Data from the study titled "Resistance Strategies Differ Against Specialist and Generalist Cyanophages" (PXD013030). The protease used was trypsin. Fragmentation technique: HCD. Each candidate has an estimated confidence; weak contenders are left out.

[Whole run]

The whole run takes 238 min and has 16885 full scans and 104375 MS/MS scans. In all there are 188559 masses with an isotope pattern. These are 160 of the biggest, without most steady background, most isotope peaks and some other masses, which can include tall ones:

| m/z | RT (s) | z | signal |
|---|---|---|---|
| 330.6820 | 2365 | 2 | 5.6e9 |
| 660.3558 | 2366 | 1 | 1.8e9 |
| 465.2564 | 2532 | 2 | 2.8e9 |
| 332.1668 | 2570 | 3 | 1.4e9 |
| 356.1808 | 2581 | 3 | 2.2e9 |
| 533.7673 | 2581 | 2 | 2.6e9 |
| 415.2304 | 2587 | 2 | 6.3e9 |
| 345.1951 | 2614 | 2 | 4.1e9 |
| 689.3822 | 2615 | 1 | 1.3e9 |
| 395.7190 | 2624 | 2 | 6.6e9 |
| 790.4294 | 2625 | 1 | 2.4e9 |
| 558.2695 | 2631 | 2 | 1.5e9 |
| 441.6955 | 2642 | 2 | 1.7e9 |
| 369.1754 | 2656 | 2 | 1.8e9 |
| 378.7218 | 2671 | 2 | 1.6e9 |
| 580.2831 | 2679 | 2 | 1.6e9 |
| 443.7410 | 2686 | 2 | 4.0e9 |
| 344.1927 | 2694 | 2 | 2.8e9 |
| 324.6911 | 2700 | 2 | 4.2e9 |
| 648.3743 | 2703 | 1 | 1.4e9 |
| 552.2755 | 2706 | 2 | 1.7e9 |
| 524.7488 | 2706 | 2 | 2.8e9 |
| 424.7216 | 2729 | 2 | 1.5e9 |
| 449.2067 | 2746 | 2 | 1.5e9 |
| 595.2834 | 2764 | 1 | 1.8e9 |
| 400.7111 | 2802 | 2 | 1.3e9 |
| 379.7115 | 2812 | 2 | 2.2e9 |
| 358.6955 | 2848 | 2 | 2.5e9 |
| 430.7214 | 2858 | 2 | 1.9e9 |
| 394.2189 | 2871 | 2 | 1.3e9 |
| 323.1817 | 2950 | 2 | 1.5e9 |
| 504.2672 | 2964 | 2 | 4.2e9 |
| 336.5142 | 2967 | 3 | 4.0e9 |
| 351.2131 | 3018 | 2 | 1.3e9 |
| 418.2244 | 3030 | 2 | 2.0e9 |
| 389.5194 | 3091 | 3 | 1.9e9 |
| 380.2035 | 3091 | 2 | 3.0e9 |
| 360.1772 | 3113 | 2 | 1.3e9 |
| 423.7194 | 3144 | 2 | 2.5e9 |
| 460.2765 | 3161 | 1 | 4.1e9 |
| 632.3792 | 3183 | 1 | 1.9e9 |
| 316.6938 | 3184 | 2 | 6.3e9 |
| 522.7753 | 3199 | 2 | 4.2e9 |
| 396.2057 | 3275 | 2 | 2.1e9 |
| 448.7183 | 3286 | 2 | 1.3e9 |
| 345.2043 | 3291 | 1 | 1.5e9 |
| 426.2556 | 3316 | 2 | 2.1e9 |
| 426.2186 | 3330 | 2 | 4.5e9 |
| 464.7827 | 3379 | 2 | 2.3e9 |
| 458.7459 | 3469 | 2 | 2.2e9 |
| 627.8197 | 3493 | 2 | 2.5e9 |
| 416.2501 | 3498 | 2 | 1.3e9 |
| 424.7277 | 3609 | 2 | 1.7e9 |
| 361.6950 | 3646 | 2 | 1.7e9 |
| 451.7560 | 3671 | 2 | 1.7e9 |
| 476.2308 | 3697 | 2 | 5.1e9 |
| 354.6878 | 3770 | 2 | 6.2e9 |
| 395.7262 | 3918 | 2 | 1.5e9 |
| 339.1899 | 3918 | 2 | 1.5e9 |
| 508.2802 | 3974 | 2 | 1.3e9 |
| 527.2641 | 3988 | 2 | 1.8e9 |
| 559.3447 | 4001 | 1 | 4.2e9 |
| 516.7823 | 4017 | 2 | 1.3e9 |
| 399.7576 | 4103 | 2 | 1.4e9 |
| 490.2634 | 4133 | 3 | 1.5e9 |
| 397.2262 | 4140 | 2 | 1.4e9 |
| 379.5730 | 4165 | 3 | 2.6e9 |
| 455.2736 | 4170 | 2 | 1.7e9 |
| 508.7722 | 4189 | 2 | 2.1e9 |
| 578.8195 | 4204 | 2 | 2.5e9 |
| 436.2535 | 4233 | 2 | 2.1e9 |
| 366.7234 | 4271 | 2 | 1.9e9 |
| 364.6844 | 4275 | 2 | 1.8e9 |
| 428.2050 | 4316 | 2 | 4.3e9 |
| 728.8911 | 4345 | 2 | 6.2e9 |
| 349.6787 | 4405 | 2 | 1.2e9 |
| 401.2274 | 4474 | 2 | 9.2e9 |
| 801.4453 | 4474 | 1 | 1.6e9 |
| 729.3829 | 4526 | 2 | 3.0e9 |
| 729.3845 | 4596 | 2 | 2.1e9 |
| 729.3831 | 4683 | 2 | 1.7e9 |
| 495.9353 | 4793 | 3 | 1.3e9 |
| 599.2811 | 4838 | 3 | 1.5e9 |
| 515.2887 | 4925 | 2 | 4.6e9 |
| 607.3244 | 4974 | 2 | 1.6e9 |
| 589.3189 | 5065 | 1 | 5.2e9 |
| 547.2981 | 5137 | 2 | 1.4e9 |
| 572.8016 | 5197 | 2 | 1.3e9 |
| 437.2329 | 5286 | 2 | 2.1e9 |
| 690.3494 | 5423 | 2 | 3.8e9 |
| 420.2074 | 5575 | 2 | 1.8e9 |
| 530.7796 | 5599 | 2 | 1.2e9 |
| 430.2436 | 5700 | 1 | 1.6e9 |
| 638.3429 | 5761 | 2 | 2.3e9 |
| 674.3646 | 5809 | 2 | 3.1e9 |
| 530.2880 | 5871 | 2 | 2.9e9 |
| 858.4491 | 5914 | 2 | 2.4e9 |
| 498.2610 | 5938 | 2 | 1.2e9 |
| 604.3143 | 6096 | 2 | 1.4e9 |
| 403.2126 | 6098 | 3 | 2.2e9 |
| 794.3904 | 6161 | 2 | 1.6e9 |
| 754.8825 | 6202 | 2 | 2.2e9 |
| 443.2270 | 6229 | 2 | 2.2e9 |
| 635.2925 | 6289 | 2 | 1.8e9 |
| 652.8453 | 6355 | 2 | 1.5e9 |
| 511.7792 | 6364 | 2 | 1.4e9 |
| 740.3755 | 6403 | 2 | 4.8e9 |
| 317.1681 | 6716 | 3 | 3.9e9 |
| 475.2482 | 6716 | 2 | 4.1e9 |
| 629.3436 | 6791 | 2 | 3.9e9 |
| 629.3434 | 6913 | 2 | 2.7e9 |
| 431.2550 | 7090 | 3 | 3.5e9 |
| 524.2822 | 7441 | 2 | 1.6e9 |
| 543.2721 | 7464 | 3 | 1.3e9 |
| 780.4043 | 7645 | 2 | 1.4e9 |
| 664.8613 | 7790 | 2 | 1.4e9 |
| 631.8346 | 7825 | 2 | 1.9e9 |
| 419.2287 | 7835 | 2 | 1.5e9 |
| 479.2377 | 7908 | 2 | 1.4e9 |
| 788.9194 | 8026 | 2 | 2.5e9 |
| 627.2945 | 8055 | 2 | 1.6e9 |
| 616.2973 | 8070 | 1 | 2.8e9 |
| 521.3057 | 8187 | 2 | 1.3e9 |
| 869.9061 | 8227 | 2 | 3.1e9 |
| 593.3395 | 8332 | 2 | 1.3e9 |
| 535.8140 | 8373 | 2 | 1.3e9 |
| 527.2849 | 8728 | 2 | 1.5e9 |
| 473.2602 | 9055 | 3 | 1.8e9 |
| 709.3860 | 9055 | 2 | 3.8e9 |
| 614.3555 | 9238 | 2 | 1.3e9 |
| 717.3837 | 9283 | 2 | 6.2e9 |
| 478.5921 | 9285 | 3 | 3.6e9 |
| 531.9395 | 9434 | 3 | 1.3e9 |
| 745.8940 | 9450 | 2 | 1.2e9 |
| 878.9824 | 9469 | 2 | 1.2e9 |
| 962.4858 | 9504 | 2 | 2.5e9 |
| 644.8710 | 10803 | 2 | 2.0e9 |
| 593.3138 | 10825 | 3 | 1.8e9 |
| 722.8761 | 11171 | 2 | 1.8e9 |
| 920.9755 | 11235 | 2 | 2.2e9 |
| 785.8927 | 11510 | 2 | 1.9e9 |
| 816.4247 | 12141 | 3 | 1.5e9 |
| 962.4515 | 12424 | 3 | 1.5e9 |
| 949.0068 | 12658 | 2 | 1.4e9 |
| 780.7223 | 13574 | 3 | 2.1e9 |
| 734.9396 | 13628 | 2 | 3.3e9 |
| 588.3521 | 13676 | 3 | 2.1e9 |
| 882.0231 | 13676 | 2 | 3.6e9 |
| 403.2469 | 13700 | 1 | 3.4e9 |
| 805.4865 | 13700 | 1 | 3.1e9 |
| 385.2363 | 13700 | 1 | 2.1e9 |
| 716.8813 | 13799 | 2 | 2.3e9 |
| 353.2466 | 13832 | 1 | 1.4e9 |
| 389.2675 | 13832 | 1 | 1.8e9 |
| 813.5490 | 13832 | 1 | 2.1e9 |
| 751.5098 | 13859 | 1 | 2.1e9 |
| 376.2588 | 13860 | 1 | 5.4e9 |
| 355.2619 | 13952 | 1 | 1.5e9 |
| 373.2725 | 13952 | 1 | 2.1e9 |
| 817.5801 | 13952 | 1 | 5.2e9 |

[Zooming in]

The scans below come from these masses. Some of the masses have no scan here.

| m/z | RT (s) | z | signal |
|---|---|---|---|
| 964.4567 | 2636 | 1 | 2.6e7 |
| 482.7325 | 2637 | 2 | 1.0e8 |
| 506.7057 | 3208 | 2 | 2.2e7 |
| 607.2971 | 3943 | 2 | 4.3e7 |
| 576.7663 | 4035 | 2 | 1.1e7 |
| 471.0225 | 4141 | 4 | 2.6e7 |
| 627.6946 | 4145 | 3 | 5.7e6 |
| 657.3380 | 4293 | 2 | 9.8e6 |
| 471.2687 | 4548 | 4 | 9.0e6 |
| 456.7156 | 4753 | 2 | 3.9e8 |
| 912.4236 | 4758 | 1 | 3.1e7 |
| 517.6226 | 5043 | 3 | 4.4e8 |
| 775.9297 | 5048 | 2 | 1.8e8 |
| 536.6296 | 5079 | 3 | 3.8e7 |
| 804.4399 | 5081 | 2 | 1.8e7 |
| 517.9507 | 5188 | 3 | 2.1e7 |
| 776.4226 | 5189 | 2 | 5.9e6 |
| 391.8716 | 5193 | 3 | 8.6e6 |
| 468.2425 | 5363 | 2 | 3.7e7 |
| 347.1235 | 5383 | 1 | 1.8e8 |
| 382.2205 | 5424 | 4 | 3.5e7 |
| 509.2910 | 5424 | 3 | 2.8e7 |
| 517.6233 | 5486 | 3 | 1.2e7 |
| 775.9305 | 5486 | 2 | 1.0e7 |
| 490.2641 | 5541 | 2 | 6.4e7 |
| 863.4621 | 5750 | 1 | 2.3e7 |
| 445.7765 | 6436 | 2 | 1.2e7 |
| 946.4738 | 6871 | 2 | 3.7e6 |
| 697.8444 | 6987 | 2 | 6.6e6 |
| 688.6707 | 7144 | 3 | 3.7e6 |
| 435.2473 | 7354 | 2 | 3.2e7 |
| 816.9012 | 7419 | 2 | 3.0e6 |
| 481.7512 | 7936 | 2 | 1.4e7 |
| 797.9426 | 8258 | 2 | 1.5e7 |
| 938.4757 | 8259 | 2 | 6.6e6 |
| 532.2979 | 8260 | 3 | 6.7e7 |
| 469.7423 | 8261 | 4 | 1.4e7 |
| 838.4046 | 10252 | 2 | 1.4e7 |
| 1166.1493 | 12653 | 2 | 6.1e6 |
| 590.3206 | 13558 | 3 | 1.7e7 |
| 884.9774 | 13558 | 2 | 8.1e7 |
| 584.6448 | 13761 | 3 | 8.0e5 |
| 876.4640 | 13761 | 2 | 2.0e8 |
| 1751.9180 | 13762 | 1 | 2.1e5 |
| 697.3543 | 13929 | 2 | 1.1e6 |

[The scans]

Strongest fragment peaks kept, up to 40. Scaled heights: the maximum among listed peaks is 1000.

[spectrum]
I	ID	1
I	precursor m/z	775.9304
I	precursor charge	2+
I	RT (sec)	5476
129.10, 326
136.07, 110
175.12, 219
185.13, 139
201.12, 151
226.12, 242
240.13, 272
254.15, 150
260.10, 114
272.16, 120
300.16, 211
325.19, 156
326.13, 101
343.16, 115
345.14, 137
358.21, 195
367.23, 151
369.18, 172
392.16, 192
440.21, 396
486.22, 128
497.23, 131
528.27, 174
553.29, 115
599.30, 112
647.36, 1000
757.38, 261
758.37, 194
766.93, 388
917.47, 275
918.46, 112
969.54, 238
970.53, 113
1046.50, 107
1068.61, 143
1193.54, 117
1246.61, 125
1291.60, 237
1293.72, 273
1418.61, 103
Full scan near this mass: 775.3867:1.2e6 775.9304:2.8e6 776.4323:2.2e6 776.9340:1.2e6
Top candidate: EKPQVGEVVQVGPGK - 90%
Ions assigned: y1-H2O 129.10, b2-H2O 240.13, int VGP 254.15, int PQV 325.19, y4 358.21, y13++ 647.36, parent-H2O++ 766.93, y10 969.54, y11 1068.61, y13 1293.72

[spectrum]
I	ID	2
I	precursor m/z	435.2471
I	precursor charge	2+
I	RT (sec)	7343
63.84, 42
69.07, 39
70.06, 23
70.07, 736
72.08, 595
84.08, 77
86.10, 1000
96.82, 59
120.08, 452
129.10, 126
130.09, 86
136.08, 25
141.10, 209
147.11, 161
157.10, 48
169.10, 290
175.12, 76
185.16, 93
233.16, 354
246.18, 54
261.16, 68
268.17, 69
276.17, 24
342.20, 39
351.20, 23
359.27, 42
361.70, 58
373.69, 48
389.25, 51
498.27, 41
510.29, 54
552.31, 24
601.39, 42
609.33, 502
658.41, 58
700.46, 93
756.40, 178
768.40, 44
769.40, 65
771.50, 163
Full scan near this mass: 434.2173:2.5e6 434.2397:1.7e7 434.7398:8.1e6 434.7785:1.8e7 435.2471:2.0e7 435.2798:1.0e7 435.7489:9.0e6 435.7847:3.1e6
Top candidate: IFGYLTR - 99%
Ions assigned: immonium L/I 86.10, immonium F 120.08, immonium Y 136.08, y1 175.12, a2 233.16, b2 261.16, y2 276.17, y3 389.25, y4 552.31, y5 609.33, y6 756.40

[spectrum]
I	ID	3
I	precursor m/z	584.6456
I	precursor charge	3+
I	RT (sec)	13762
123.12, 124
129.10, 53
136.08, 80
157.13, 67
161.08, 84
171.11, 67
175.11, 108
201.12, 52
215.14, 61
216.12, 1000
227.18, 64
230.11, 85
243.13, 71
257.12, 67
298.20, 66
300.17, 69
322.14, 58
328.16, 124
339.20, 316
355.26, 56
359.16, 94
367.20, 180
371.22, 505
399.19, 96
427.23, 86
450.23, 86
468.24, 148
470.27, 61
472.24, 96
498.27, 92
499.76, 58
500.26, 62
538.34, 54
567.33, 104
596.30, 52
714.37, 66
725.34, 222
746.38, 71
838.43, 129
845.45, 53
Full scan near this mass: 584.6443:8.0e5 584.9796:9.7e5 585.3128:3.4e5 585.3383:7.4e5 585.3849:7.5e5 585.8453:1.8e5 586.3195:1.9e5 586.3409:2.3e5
Top candidate: [Gln->pyro-Glu]-QAAITQEILEVAGGAAAVG - 90%
Ions assigned: y2 175.11, a4 339.20, b4 367.20, b5-H2O 450.23, b5 468.24, b6 596.30, b7 725.34, b8 838.43

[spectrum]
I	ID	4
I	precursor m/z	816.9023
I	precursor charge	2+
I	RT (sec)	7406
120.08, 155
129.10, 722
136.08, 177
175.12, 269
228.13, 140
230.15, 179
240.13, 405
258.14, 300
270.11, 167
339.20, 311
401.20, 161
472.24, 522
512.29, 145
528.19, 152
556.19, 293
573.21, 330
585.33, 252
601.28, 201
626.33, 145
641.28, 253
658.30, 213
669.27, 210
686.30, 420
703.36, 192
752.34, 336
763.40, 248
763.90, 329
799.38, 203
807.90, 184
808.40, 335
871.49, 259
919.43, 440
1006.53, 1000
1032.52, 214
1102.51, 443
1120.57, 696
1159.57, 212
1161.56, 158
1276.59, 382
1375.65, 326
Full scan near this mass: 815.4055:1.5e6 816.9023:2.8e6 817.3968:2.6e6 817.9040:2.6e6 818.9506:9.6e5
Top candidate: [Carbamidomethyl]-VTVDELSEGEEAGIK - 35%
Ions assigned: a1 129.10, a2 230.15, b2-H2O 240.13, b2 258.14, b3-H2O 339.20, b4 472.24, b5 601.28, y7 703.36, y9 919.43, y10 1032.52, y11 1161.56, y12 1276.59, y13 1375.65

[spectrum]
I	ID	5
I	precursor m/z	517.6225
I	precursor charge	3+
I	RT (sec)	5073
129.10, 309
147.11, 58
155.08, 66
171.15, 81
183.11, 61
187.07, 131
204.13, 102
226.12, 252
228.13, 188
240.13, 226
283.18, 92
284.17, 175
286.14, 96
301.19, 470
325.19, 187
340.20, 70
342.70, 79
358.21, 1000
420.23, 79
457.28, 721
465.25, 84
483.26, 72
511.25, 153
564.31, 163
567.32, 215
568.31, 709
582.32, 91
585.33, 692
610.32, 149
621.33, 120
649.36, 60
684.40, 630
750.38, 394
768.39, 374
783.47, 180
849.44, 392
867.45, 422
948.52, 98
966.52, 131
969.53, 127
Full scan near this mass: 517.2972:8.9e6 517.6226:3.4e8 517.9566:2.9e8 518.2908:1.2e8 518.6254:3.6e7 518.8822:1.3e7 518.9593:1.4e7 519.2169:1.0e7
Top candidate: EKPQVGEVVQVGPGK - 99%
Ions assigned: y1-H2O 129.10, y1 147.11, int GP 155.08, int GE 187.07, y2 204.13, int PQ 226.12, int QV 228.13, b2-H2O 240.13, y3-H2O 283.18, int VGE 286.14, y3 301.19, int PQV 325.19, y4-H2O 340.20, y7++ 342.70, y4 358.21, y5 457.28, b4-H2O 465.25, b4 483.26, int PQVGE 511.25, b5-H2O 564.31, y6-NH3 568.31, b5 582.32, y6 585.33, int PQVGEV 610.32, b6-H2O 621.33, y7 684.40, b7-H2O 750.38, b7 768.39, y8 783.47, b8-H2O 849.44, b8 867.45, b9-H2O 948.52, b9 966.52, y10 969.53

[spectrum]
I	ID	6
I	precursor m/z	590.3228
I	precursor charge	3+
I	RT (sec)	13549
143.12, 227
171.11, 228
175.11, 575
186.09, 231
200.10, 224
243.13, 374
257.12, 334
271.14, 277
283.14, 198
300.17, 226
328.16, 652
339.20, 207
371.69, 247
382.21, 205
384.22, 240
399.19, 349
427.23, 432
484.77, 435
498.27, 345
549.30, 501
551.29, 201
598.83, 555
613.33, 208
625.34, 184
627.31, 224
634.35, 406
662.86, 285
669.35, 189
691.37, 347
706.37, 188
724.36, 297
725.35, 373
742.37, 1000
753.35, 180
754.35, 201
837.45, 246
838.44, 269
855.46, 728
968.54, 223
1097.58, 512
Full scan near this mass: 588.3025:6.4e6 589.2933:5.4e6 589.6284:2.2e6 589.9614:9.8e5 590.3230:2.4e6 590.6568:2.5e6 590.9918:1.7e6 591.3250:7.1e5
Relative to scan 3, the neutral mass is about 17.03 Da heavier. Shared peaks include that scan's y2. Shifted by that mass: that scan's b4 to 384.22, b6 to 613.33, b7 to 742.37, b8 to 855.46.
Top candidate: QAAITQEILEVAGGAAAVG - 90%
Ions assigned: y2 175.11, int AGG 186.09, b2 200.10, int AGGA 257.12, b3 271.14, b4 384.22, b6 613.33, b7-H2O 724.36, b7-NH3 725.35, b7 742.37, b8-H2O 837.45, b8-NH3 838.44, b8 855.46, b9 968.54, b10 1097.58

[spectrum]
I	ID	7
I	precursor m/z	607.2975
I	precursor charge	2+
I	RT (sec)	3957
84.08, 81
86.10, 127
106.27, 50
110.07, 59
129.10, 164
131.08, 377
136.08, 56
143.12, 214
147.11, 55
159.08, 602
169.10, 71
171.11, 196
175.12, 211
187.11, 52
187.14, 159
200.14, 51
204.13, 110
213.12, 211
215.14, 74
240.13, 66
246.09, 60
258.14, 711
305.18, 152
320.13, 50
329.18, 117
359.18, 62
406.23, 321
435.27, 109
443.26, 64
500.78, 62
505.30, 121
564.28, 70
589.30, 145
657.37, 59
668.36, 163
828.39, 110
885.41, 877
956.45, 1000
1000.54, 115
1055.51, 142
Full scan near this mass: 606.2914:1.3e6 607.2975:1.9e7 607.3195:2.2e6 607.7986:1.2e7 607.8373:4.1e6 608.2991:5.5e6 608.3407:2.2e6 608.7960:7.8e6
Top candidate: SAVAGC[Carbamidomethyl]YVTTGK - 99%
Ions assigned: immonium K-NH3 84.08, y1-H2O 129.10, a2 131.08, immonium Y 136.08, int AV-CO 143.12, y1 147.11, b2 159.08, int AV 171.11, y2-NH3 187.11, y2 204.13, b3-H2O 240.13, b3 258.14, y3 305.18, b4 329.18, y4 406.23, y5 505.30, y6 668.36, y7 828.39, y8 885.41, y9 956.45, y10 1055.51

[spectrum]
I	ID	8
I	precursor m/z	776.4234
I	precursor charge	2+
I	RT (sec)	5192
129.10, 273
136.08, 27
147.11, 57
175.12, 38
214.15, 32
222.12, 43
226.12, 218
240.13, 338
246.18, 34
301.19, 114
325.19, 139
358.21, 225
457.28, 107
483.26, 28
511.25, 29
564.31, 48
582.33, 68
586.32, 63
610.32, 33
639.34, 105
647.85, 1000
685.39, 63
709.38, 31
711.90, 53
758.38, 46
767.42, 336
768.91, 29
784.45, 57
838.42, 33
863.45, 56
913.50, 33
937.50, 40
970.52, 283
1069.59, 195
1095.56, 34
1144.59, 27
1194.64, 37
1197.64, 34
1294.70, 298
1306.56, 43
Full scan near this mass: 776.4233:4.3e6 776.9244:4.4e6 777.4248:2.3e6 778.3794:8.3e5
Against scan 1, the neutral mass is about 0.99 Da heavier. Shared peaks include scan 1's y4. Shifted by that mass, divided by the ion's charge: that scan's y10 to 970.52, y11 to 1069.59, y13 to 1294.70, y13++ to 647.85.
Top candidate: EKPQVGEVVQ[Deamidated]VGPGK - 99%
Ions assigned: y1-H2O 129.10, y1 147.11, int PQ 226.12, b2-H2O 240.13, y3 301.19, int PQV 325.19, y4 358.21, y5 457.28, b4 483.26, int PQVGE 511.25, b5-H2O 564.31, b5 582.33, y6 586.32, int PQVGEV 610.32, b6 639.34, y13++ 647.85, y7 685.39, y14++ 711.90, parent-H2O++ 767.42, y8 784.45, y9 913.50, y10 970.52, y11 1069.59, b10 1095.56, b11 1194.64, y12 1197.64, y13 1294.70

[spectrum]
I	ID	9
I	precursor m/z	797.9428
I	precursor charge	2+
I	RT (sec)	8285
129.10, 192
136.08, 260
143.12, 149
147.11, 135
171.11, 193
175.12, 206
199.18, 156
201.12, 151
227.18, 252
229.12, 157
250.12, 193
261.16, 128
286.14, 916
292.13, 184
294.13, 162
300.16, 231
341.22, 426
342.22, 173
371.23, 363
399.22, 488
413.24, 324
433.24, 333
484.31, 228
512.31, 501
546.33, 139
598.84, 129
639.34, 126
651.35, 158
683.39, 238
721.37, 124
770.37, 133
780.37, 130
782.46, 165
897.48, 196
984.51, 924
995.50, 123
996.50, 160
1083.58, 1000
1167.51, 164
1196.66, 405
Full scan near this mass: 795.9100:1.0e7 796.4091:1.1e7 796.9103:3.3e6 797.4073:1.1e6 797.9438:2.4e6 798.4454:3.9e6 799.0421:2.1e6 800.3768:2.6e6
Top candidate: VADLLVSDVHITANK - 99%
Ions assigned: y1-H2O 129.10, a2 143.12, y1 147.11, b2 171.11, int LL-CO 199.18, int DL-CO 201.12, int LL 227.18, int DL 229.12, y2 261.16, b3 286.14, int ADL 300.16, a4 371.23, b4 399.22, int ADLL 413.24, y4 433.24, a5 484.31, b5 512.31, y5 546.33, y11++ 598.84, y6 683.39, y7 782.46, y8 897.48, y9 984.51, y10 1083.58, y11 1196.66

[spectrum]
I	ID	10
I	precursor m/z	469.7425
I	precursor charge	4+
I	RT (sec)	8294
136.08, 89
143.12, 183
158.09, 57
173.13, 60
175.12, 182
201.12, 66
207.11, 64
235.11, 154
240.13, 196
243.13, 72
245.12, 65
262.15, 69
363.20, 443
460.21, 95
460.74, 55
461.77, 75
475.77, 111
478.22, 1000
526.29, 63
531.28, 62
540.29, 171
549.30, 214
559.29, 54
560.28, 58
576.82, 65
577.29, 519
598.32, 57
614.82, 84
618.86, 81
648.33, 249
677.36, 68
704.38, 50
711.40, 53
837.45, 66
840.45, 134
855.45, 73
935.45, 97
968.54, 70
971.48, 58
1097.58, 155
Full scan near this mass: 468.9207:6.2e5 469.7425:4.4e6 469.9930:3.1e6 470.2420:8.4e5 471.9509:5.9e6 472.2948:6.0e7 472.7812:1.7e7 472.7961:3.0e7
Top candidate: EKPKGDSLLEMAVDTSR - 99%
Ions assigned: y1-NH3 158.09, int SL-CO 173.13, y1 175.12, int SL 201.12, b2-H2O 240.13, int LE 243.13, y2-NH3 245.12, y2 262.15, y3 363.20, y4-H2O 460.21, b9-H2O++ 475.77, y4 478.22, b10-H2O++ 540.29, b10++ 549.30, y5-H2O 559.29, y5 577.29, int PKGDSL 598.32, b11++ 614.82, y6 648.33, b8-H2O 837.45, b8 855.45, b9 968.54, b10 1097.58

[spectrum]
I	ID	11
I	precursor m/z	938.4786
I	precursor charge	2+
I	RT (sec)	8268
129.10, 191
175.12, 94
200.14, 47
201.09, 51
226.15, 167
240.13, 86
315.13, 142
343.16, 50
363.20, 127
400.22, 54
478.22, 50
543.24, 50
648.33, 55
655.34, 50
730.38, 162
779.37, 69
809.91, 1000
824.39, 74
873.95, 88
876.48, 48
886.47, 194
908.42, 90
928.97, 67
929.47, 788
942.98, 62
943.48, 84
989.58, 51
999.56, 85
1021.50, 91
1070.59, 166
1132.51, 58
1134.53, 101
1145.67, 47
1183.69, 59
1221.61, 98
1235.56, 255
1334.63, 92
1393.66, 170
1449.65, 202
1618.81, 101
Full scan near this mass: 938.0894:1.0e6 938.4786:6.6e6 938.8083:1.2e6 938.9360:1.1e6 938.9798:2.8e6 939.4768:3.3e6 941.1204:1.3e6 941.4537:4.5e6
Same neutral mass as scan 10, in a different charge state and at about the same time. The peaks in common include that scan's y1, y3, y4 and y6.
Top candidate: EKPKGDSLLEMAVDTSR - 99%
Ions assigned: y1 175.12, int KP 226.15, b2-H2O 240.13, y3 363.20, y4 478.22, y6 648.33, b6 655.34, y7 779.37, y15++ 809.91, y16++ 873.95, y8 908.42, parent-H2O++ 929.47, y9 1021.50, y11 1221.61, y13 1393.66, y15 1618.81

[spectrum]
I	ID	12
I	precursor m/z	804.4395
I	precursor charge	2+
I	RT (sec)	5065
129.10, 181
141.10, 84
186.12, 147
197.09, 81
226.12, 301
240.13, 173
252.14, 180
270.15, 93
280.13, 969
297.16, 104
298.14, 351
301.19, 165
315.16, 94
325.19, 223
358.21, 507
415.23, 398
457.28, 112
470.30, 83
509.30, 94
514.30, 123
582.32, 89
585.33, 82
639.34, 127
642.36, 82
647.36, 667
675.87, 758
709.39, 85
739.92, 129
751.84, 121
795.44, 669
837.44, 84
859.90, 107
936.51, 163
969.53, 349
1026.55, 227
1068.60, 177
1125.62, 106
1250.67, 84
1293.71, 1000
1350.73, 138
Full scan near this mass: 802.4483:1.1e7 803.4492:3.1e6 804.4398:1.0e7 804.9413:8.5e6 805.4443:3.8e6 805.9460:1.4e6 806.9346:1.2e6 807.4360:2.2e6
Top candidate: no peptide assigned

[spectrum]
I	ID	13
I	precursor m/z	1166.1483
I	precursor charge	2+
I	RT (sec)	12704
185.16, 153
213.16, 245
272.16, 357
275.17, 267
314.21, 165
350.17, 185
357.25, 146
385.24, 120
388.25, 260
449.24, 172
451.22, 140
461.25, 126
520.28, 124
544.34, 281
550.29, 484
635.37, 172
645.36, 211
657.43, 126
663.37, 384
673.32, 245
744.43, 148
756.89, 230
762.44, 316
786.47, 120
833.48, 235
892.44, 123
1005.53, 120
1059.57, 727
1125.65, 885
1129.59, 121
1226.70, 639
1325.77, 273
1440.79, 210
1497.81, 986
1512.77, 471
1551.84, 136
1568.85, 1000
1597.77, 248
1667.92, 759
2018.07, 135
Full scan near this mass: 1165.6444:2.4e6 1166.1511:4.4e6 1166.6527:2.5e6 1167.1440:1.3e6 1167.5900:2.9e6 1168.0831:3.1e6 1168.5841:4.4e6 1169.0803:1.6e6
Top candidate: unassigned

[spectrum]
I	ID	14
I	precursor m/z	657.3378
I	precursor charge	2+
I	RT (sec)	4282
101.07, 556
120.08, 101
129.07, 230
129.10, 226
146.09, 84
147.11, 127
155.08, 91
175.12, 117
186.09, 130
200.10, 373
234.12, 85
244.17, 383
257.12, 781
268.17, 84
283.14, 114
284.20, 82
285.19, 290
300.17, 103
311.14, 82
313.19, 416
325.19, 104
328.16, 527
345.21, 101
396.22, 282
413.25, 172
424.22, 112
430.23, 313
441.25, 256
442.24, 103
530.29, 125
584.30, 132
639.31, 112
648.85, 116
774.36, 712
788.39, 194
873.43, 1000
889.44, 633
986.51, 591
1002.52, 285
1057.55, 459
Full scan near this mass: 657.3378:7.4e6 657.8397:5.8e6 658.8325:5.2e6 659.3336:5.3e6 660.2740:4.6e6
Top candidate: AGQALVDEANTPK - 99%
Ions assigned: a2 101.07, b2 129.07, y1-H2O 129.10, y1 147.11, int GQ 186.09, int QA 200.10, y2 244.17, b3 257.12, int ALV 284.20, a4 300.17, b4-NH3 311.14, int QAL 313.19, b4 328.16, y3 345.21, a5 413.25, b5-NH3 424.22, b5 441.25, y5 530.29, y11-H2O++ 584.30, y7 774.36, y8 873.43, y9 986.51, y10 1057.55

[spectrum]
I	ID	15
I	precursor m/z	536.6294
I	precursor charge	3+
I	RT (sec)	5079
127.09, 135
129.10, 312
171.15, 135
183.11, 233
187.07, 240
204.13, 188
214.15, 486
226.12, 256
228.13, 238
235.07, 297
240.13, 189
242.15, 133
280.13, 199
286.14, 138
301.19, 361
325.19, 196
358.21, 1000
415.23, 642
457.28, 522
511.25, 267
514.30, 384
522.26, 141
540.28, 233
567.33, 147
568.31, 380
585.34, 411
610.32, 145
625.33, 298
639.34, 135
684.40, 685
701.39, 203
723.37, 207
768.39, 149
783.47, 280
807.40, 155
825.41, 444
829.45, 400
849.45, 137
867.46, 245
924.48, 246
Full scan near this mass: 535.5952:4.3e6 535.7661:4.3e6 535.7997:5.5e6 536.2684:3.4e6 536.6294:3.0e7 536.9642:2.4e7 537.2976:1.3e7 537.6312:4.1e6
Top candidate: [Carbamidomethyl]-EKPQVGEVVQVGPGK - 50%; EK[Carbamidomethyl]PQVGEVVQVGPGK - 10%; E[Carbamidomethyl]KPQVGEVVQVGPGK - 10%
Ions assigned (top candidate): y1-H2O 129.10, b1 187.07, y2 204.13, int PQ 226.12, int QV 228.13, int VGE 286.14, y3 301.19, int PQV 325.19, y4 358.21, y5 457.28, int PQVGE 511.25, b4-H2O 522.26, b4 540.28, y6-NH3 568.31, y6 585.34, int PQVGEV 610.32, b5 639.34, y7 684.40, y8 783.47, b7-H2O 807.40, b7 825.41, b8 924.48

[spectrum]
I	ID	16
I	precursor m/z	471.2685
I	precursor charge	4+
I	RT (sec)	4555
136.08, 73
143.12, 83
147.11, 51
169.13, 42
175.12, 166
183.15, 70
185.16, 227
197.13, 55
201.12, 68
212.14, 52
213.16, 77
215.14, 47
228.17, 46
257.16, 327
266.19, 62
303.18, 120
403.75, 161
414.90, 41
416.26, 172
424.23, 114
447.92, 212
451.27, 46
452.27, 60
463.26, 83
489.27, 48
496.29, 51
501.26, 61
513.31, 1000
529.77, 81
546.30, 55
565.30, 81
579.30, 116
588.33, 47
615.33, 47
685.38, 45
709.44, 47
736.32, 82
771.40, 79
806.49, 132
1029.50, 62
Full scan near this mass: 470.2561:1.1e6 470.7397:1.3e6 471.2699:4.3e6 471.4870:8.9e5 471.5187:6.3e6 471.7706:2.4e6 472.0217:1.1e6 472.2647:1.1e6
Top candidate: LVKPEEN[Deamidated]HKPPVPLQR - 90%
Ions assigned: int PV-CO 169.13, y1 175.12, a2 185.16, int PV 197.13, b2 213.16, int VK 228.17, y4++ 257.16, y2 303.18, y7++ 403.75, y3 416.26, b11+++ 424.23, y4-NH3 496.29, y4 513.31, b12++ 685.38, y6 709.44, int PEEN[Deamidated]HK 736.32, y13++ 771.40, y7 806.49

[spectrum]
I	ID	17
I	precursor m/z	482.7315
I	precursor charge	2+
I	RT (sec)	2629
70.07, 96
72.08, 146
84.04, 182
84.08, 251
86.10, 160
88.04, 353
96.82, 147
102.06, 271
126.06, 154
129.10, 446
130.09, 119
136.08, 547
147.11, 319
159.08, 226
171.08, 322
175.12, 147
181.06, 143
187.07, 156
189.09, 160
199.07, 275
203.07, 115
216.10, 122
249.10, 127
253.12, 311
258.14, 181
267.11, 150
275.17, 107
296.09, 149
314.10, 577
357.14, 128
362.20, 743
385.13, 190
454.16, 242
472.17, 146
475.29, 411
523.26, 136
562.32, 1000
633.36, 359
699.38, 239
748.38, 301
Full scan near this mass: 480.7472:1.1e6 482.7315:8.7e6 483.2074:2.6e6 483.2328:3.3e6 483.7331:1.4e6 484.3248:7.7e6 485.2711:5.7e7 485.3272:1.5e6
Top candidate: ESDASLSQK - 99%
Ions assigned: immonium E-H2O 84.04, immonium K-NH3 84.08, immonium L/I 86.10, immonium D 88.04, a1 102.06, y1-H2O 129.10, y1-NH3 130.09, y1 147.11, int AS 159.08, int DA 187.07, a2 189.09, b2-H2O 199.07, int SD 203.07, int SQ 216.10, y2-NH3 258.14, y2 275.17, b3-H2O 314.10, y3 362.20, b4-H2O 385.13, b5-H2O 472.17, y4 475.29, y5 562.32, y6 633.36, y7 748.38

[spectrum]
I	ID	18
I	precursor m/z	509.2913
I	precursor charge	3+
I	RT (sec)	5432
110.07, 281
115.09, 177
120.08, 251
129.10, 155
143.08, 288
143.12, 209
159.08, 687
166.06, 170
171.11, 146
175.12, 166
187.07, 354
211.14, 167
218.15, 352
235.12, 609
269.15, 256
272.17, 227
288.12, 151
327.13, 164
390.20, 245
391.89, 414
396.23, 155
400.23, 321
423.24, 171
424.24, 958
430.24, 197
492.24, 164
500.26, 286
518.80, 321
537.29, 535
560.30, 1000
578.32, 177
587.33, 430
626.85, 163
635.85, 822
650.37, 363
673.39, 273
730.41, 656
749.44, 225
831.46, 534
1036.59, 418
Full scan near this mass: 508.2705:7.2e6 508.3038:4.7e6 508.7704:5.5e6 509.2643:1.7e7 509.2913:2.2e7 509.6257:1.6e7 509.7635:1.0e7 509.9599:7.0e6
Top candidate: AALPHSSIVLHQPR - 99%
Ions assigned: immonium H 110.07, a2 115.09, b2 143.08, y1 175.12, y4++ 269.15, y2 272.17, y3 400.23, y11+++ 424.24, y9++ 518.80, y4 537.29, y10-H2O++ 578.32, y10++ 587.33, y11-H2O++ 626.85, y11++ 635.85, y5 650.37, y6 749.44, y9 1036.59

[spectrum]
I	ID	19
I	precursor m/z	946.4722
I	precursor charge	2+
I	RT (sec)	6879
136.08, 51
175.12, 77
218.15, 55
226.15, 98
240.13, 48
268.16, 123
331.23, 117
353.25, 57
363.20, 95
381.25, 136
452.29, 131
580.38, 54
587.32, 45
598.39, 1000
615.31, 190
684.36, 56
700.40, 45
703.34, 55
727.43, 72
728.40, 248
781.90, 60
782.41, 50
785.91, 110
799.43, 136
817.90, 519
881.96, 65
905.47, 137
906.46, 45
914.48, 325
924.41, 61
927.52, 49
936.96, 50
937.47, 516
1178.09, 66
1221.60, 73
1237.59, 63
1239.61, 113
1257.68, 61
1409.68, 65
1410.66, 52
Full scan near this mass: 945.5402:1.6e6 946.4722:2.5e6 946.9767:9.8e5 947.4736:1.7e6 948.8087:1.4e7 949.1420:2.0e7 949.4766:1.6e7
Relative to scan 11, the neutral mass is about 15.99 Da heavier. Shared peaks include that scan's y1 and y3. Moved by the same mass, divided by the ion's charge: scan 11's y8 to 924.41, y11 to 1237.59, y15++ to 817.90, y16++ to 881.96.
Top candidate: EKPKGDSLLEM[Oxidation]AVDTSR - 90%
Ions assigned: y1 175.12, b2-H2O 240.13, y3 363.20, y15-CH4SO++ 785.91, y15++ 817.90, y16++ 881.96, parent-CH4SO++ 914.48, y8 924.41, parent-H2O++ 937.47, y11 1237.59

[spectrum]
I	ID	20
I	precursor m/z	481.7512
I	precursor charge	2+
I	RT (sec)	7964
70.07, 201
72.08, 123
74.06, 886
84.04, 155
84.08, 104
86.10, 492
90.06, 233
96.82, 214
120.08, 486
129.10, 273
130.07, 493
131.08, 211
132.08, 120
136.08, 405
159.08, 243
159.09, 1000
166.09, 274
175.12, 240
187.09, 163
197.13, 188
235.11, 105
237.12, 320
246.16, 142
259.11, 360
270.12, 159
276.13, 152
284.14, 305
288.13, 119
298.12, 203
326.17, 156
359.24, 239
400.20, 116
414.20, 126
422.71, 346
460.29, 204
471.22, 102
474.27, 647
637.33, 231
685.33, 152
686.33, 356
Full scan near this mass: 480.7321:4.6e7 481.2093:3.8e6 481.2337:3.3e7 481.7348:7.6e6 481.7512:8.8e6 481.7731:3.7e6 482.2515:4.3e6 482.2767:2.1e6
Top candidate: [Gln->pyro-Glu]-QITYDLAR - 99%
Ions assigned: immonium T 74.06, a1 84.04, immonium L/I 86.10, immonium Y 136.08, y1 175.12, a2 197.13, y2 246.16, b3 326.17, y3 359.24, b4-H2O 471.22, y4 474.27, y5 637.33

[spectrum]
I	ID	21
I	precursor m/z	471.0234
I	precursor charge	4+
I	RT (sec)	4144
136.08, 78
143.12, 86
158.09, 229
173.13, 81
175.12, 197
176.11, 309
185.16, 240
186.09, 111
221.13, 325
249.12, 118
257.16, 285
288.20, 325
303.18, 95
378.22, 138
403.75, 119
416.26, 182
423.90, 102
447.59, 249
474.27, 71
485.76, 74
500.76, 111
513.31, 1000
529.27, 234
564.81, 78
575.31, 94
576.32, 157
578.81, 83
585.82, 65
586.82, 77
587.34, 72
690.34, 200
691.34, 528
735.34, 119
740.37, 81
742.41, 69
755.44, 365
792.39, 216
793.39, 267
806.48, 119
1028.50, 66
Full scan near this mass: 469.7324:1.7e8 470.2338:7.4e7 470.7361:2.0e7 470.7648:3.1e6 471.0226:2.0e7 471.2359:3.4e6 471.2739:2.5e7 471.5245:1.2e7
Compared with scan 16, the neutral mass is about 0.98 Da lighter. The peaks in common include that scan's y1, y2, y3, y4, y4++, y7 and y7++. Shifted by that mass, divided by the ion's charge: that scan's b11+++ to 423.90.
Top candidate: LVKPEENHKPPVPLQR - 90%
Ions assigned: y1-NH3 158.09, y1 175.12, a2 185.16, y4++ 257.16, y2 303.18, y7++ 403.75, y3 416.26, b11+++ 423.90, y4 513.31, b10++ 586.82, int PEENHK 735.34, y7 806.48

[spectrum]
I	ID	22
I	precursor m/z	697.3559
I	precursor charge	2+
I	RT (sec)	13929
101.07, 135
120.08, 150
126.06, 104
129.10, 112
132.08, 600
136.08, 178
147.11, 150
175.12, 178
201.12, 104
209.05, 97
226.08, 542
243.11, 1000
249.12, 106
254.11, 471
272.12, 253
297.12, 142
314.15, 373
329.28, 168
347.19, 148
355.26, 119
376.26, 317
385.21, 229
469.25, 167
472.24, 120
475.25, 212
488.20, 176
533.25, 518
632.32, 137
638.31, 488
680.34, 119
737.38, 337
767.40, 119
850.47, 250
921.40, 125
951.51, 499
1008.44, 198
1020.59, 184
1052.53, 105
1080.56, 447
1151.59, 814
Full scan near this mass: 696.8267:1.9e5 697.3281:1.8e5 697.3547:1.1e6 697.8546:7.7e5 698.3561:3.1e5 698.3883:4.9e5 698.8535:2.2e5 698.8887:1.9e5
Top candidate: NQAETLVYQAEK - 90%
Ions assigned: immonium Q 101.07, y1-H2O 129.10, immonium Y 136.08, y1 147.11, b2-NH3 226.08, b2 243.11, b3-NH3 297.12, b3 314.15, y3 347.19, y4 475.25, y5 638.31, y6 737.38, y7 850.47, y8 951.51, y9 1080.56, y10 1151.59

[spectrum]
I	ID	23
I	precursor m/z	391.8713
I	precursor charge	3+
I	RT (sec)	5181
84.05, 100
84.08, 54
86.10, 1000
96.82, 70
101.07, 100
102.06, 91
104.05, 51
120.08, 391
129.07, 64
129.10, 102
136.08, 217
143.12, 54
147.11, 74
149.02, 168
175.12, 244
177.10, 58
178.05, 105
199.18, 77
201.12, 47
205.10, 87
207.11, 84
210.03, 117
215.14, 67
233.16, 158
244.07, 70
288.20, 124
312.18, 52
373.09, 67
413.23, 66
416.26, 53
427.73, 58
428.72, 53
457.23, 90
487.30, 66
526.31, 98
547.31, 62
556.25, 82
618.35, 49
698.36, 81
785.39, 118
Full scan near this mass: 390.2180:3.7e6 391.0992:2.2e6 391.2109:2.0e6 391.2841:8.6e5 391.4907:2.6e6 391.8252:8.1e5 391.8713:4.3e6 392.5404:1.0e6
Top candidate: IFGASGDLTHR - 99%
Ions assigned: immonium L/I 86.10, int GA-CO 101.07, immonium F 120.08, int GA 129.07, y1 175.12, int FG-CO 177.10, int FG 205.10, int LT 215.14, a2 233.16, y2 312.18, y3 413.23, y8++ 428.72, y9++ 457.23, y4 526.31, y6 698.36, y7 785.39

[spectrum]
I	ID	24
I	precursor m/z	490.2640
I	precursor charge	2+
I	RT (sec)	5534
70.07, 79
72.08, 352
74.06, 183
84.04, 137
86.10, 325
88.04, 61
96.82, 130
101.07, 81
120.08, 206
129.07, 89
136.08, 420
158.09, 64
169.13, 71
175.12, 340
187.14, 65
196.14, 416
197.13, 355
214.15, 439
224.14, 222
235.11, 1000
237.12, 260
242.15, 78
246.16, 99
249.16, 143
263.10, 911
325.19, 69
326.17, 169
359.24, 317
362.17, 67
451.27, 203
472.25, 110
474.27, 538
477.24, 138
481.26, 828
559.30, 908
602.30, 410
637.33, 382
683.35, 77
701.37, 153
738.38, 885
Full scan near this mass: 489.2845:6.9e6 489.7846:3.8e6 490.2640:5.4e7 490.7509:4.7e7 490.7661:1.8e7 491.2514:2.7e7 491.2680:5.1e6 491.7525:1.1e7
Relative to scan 20, this peptide measures about 17.03 Da heavier. The peaks in common include scan 20's y1, y2, y3, y4 and y5.
Top candidate: QITYDLAR - 99%
Ions assigned: immonium T 74.06, immonium Q-NH3 84.04, immonium L/I 86.10, immonium D 88.04, a1 101.07, immonium Y 136.08, y1-NH3 158.09, y1 175.12, a2 214.15, b2-H2O 224.14, b2 242.15, y2 246.16, b3-H2O 325.19, b3-NH3 326.17, y3 359.24, y4 474.27, parent-H2O++ 481.26, y5 637.33, y6 738.38

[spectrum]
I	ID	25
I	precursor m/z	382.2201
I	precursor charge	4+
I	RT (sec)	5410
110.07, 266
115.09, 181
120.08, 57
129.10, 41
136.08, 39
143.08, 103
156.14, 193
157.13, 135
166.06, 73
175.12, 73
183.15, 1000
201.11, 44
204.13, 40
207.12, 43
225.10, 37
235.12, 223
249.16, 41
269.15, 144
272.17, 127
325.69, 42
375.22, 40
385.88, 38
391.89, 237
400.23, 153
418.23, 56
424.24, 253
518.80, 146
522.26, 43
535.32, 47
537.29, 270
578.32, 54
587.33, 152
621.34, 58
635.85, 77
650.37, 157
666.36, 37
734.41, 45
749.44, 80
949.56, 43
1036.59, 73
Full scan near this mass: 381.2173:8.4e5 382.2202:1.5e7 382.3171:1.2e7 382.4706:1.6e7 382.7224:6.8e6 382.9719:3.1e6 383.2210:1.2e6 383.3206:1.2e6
The same neutral mass as scan 18, at another charge and at about the same time. Recurring here: scan 18's y4++, y5, y6, y9, y9++, y10++, y11++ and y11+++.
Top candidate: AALPHSSIVLHQPR - 99%
Ions assigned: immonium H 110.07, a2 115.09, b2 143.08, y1 175.12, int PH-CO 207.12, int HS 225.10, int PH 235.12, y4++ 269.15, y2 272.17, y5++ 325.69, y6++ 375.22, y10+++ 391.89, y3 400.23, y11+++ 424.24, y9++ 518.80, int PHSSI 522.26, y4 537.29, y10-H2O++ 578.32, y10++ 587.33, int PHSSIV 621.34, y11++ 635.85, y5 650.37, y6 749.44, y8 949.56, y9 1036.59

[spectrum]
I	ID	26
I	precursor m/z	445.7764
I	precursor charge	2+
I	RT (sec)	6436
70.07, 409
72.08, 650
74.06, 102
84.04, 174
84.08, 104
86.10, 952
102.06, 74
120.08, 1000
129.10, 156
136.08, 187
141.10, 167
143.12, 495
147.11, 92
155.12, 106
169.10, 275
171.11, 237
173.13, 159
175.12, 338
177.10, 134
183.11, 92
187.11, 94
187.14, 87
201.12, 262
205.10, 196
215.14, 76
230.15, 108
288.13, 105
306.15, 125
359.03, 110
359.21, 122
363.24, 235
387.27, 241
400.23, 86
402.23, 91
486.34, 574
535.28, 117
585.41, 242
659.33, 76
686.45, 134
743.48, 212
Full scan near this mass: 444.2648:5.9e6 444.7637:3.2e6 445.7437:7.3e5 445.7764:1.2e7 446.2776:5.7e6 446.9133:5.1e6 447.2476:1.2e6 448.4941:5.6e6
Top candidate: FGTVVIVR - 99%
Ions assigned: immonium V 72.08, immonium T 74.06, immonium L/I 86.10, immonium F 120.08, int TV-CO 173.13, y1 175.12, a2 177.10, int TV-H2O 183.11, int TV 201.12, b2 205.10, b3-H2O 288.13, b3 306.15, y7-H2O++ 363.24, y3 387.27, y4 486.34, y5 585.41, y6 686.45, y7 743.48

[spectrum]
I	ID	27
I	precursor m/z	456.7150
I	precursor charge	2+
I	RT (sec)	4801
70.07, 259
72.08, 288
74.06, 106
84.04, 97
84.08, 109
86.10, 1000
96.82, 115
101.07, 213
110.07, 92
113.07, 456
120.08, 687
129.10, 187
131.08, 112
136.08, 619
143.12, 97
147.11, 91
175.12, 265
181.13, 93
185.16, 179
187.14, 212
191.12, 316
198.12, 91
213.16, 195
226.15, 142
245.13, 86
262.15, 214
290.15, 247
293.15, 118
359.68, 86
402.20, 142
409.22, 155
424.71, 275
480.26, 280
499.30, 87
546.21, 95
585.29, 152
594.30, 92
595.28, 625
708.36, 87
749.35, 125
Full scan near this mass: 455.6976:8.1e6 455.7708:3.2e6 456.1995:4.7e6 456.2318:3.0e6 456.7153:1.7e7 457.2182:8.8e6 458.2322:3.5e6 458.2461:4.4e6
Top candidate: YGDMASLR - 90%
Ions assigned: immonium L/I 86.10, immonium Y 136.08, y1 175.12, y7 749.35

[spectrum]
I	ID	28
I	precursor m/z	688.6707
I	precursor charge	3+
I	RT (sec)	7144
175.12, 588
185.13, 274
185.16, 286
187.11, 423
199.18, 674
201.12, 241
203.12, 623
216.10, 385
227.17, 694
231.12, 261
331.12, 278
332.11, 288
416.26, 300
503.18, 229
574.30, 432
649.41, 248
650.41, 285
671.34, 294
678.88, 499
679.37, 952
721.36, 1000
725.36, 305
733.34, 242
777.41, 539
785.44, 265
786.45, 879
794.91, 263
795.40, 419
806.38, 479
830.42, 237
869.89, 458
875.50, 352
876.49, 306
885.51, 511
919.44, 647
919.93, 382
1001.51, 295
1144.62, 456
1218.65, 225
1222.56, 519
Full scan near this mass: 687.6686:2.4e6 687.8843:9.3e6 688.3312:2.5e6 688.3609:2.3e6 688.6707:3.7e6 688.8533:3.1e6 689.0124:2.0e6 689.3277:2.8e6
Top candidate: LLVTDGKDPQTYNNWSGR - 90%
Ions assigned: y1 175.12, a2 199.18, b2 227.17, y6 733.34, y15++ 869.89, y10 1222.56

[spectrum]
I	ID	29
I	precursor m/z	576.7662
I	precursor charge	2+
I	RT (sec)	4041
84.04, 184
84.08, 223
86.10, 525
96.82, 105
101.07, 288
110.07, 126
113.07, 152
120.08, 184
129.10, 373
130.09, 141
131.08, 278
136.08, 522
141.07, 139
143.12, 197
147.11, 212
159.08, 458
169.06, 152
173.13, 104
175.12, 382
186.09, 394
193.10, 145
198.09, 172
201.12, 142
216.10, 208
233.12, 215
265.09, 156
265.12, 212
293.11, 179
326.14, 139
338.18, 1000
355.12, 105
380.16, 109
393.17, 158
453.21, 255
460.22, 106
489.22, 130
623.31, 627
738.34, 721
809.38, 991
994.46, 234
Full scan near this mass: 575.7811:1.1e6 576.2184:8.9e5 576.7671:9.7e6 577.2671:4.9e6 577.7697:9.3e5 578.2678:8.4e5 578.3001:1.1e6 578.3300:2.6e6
Top candidate: GTGQADGLDYR - 99%
Ions assigned: immonium Q-NH3 84.04, immonium L/I 86.10, immonium Q 101.07, a2 131.08, immonium Y 136.08, b2-H2O 141.07, b2 159.08, y1 175.12, int GQ 186.09, b3-H2O 198.09, b3 216.10, b4-H2O 326.14, y2 338.18, y3 453.21, y8-H2O++ 460.22, y9-NH3++ 489.22, y5 623.31, y6 738.34, y7 809.38, y9 994.46

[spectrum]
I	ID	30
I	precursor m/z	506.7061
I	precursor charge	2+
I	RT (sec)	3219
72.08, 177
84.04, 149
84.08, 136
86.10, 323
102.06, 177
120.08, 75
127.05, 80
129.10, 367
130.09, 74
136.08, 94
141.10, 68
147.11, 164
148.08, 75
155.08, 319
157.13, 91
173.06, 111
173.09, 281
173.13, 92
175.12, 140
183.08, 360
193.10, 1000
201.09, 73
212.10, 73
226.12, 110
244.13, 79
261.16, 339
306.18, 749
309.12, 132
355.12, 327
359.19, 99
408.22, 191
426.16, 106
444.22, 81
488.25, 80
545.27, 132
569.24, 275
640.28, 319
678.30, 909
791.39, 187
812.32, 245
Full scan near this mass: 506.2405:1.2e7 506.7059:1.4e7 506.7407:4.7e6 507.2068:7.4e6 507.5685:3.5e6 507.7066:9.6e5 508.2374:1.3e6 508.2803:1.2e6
Top candidate: EAGDAC[Carbamidomethyl]FN[Deamidated]K - 65%
Ions assigned: immonium E-H2O 84.04, immonium K-NH3 84.08, a1 102.06, immonium F 120.08, y1-H2O 129.10, y1-NH3 130.09, y1 147.11, a2 173.09, b2-H2O 183.08, b2 201.09, y2-H2O 244.13, b4-H2O 355.12, b5-H2O 426.16, y4 569.24, y5 640.28, y7 812.32

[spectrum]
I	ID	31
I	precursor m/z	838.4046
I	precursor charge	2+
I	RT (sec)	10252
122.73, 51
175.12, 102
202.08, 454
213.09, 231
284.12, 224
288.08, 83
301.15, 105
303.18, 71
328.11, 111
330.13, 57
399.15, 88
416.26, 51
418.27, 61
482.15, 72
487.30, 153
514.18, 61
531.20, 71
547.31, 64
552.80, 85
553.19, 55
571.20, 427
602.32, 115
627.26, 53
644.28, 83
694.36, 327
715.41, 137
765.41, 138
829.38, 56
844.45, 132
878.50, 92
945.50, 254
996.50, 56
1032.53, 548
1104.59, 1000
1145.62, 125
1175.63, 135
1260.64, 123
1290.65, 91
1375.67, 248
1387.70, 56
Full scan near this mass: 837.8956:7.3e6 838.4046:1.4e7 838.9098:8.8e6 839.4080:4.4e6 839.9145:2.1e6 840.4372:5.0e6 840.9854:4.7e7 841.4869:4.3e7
Top candidate: SNVDDLSTELDALQR - 90%
Ions assigned: y1 175.12, b2 202.08, b3-NH3 284.12, b3 301.15, y2 303.18, int VDD 330.13, b4-NH3 399.15, y3 416.26, y4 487.30, b5-NH3 514.18, b5 531.20, y5 602.32, b6-NH3 627.26, b6 644.28, y6 715.41, y7 844.45, y8 945.50, y9 1032.53, y10 1145.62, y11 1260.64, y12 1375.67
Further peaks fit a co-eluting peptide: GDDPDAPELAFEASLK/2 at m/z 837.89, with b3 288.08, y4 418.27, y5 547.31, b6 571.20, y7 765.41, y8 878.50, y10 1104.59, y11 1175.63, y12 1290.65, y13 1387.70

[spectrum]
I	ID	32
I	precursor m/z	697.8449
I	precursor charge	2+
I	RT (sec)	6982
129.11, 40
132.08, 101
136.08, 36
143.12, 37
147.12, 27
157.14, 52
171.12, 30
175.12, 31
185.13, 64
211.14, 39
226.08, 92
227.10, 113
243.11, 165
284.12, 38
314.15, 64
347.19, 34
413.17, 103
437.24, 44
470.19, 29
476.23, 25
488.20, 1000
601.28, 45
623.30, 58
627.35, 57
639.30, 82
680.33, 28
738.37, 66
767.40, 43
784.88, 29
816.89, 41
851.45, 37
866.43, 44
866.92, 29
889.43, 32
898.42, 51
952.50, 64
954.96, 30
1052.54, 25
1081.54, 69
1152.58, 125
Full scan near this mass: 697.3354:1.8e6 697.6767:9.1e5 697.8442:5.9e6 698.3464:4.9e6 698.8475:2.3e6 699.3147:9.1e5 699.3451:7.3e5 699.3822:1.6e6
Compared with scan 22, this peptide measures about 0.98 Da heavier. The peaks in common include that scan's b2, b3 and y3. Shifted by that mass: scan 22's y4 to 476.23, y5 to 639.30, y6 to 738.37, y7 to 851.45, y8 to 952.50.
Top candidate: NQAETLVYQ[Deamidated]AEK - 99%
Ions assigned: b2-NH3 226.08, b2 243.11, b3 314.15, y3 347.19, y4 476.23, y5 639.30, y6 738.37, y7 851.45, y8 952.50, y9 1081.54, y10 1152.58

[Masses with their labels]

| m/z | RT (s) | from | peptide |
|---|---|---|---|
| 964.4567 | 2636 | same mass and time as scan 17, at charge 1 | ESDASLSQK |
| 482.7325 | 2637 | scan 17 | ESDASLSQK |
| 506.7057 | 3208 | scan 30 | EAGDAC[Carbamidomethyl]FN[Deamidated]K (uncertain) |
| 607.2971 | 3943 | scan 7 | SAVAGC[Carbamidomethyl]YVTTGK |
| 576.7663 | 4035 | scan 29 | GTGQADGLDYR |
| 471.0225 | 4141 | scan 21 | LVKPEENHKPPVPLQR |
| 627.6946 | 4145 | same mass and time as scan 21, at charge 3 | LVKPEENHKPPVPLQR |
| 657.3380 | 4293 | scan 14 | AGQALVDEANTPK |
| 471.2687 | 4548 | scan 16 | LVKPEEN[Deamidated]HKPPVPLQR |
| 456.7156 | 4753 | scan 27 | YGDMASLR |
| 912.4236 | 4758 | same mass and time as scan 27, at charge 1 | YGDMASLR |
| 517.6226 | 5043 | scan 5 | EKPQVGEVVQVGPGK |
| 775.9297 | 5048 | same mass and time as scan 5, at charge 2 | EKPQVGEVVQVGPGK |
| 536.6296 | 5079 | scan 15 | [Carbamidomethyl]-EKPQVGEVVQVGPGK (only a guess) |
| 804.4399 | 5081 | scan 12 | unlabelled |
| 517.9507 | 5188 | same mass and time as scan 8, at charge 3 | EKPQVGEVVQ[Deamidated]VGPGK |
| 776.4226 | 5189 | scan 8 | EKPQVGEVVQ[Deamidated]VGPGK |
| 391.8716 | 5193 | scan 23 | IFGASGDLTHR |
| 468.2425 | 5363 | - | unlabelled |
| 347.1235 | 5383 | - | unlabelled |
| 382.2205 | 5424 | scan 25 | AALPHSSIVLHQPR |
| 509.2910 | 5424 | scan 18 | AALPHSSIVLHQPR |
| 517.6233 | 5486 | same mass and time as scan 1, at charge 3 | EKPQVGEVVQVGPGK |
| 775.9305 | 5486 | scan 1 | EKPQVGEVVQVGPGK |
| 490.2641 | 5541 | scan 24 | QITYDLAR |
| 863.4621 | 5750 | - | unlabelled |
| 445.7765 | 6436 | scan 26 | FGTVVIVR |
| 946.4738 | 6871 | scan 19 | EKPKGDSLLEM[Oxidation]AVDTSR |
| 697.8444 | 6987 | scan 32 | NQAETLVYQ[Deamidated]AEK |
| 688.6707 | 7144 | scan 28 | LLVTDGKDPQTYNNWSGR |
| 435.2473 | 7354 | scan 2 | IFGYLTR |
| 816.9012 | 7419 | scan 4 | [Carbamidomethyl]-VTVDELSEGEEAGIK (only a guess) |
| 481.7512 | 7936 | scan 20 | [Gln->pyro-Glu]-QITYDLAR |
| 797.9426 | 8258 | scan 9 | VADLLVSDVHITANK |
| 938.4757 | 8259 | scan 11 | EKPKGDSLLEMAVDTSR |
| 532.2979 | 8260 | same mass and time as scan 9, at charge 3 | VADLLVSDVHITANK |
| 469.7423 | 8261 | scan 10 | EKPKGDSLLEMAVDTSR |
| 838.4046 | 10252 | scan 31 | SNVDDLSTELDALQR |
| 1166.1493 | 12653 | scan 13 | unlabelled |
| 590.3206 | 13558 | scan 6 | QAAITQEILEVAGGAAAVG |
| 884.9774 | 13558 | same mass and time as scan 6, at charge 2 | QAAITQEILEVAGGAAAVG |
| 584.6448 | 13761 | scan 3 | [Gln->pyro-Glu]-QAAITQEILEVAGGAAAVG |
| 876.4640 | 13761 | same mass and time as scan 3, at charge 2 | [Gln->pyro-Glu]-QAAITQEILEVAGGAAAVG |
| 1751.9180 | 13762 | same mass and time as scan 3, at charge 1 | [Gln->pyro-Glu]-QAAITQEILEVAGGAAAVG |
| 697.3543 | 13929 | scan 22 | NQAETLVYQAEK |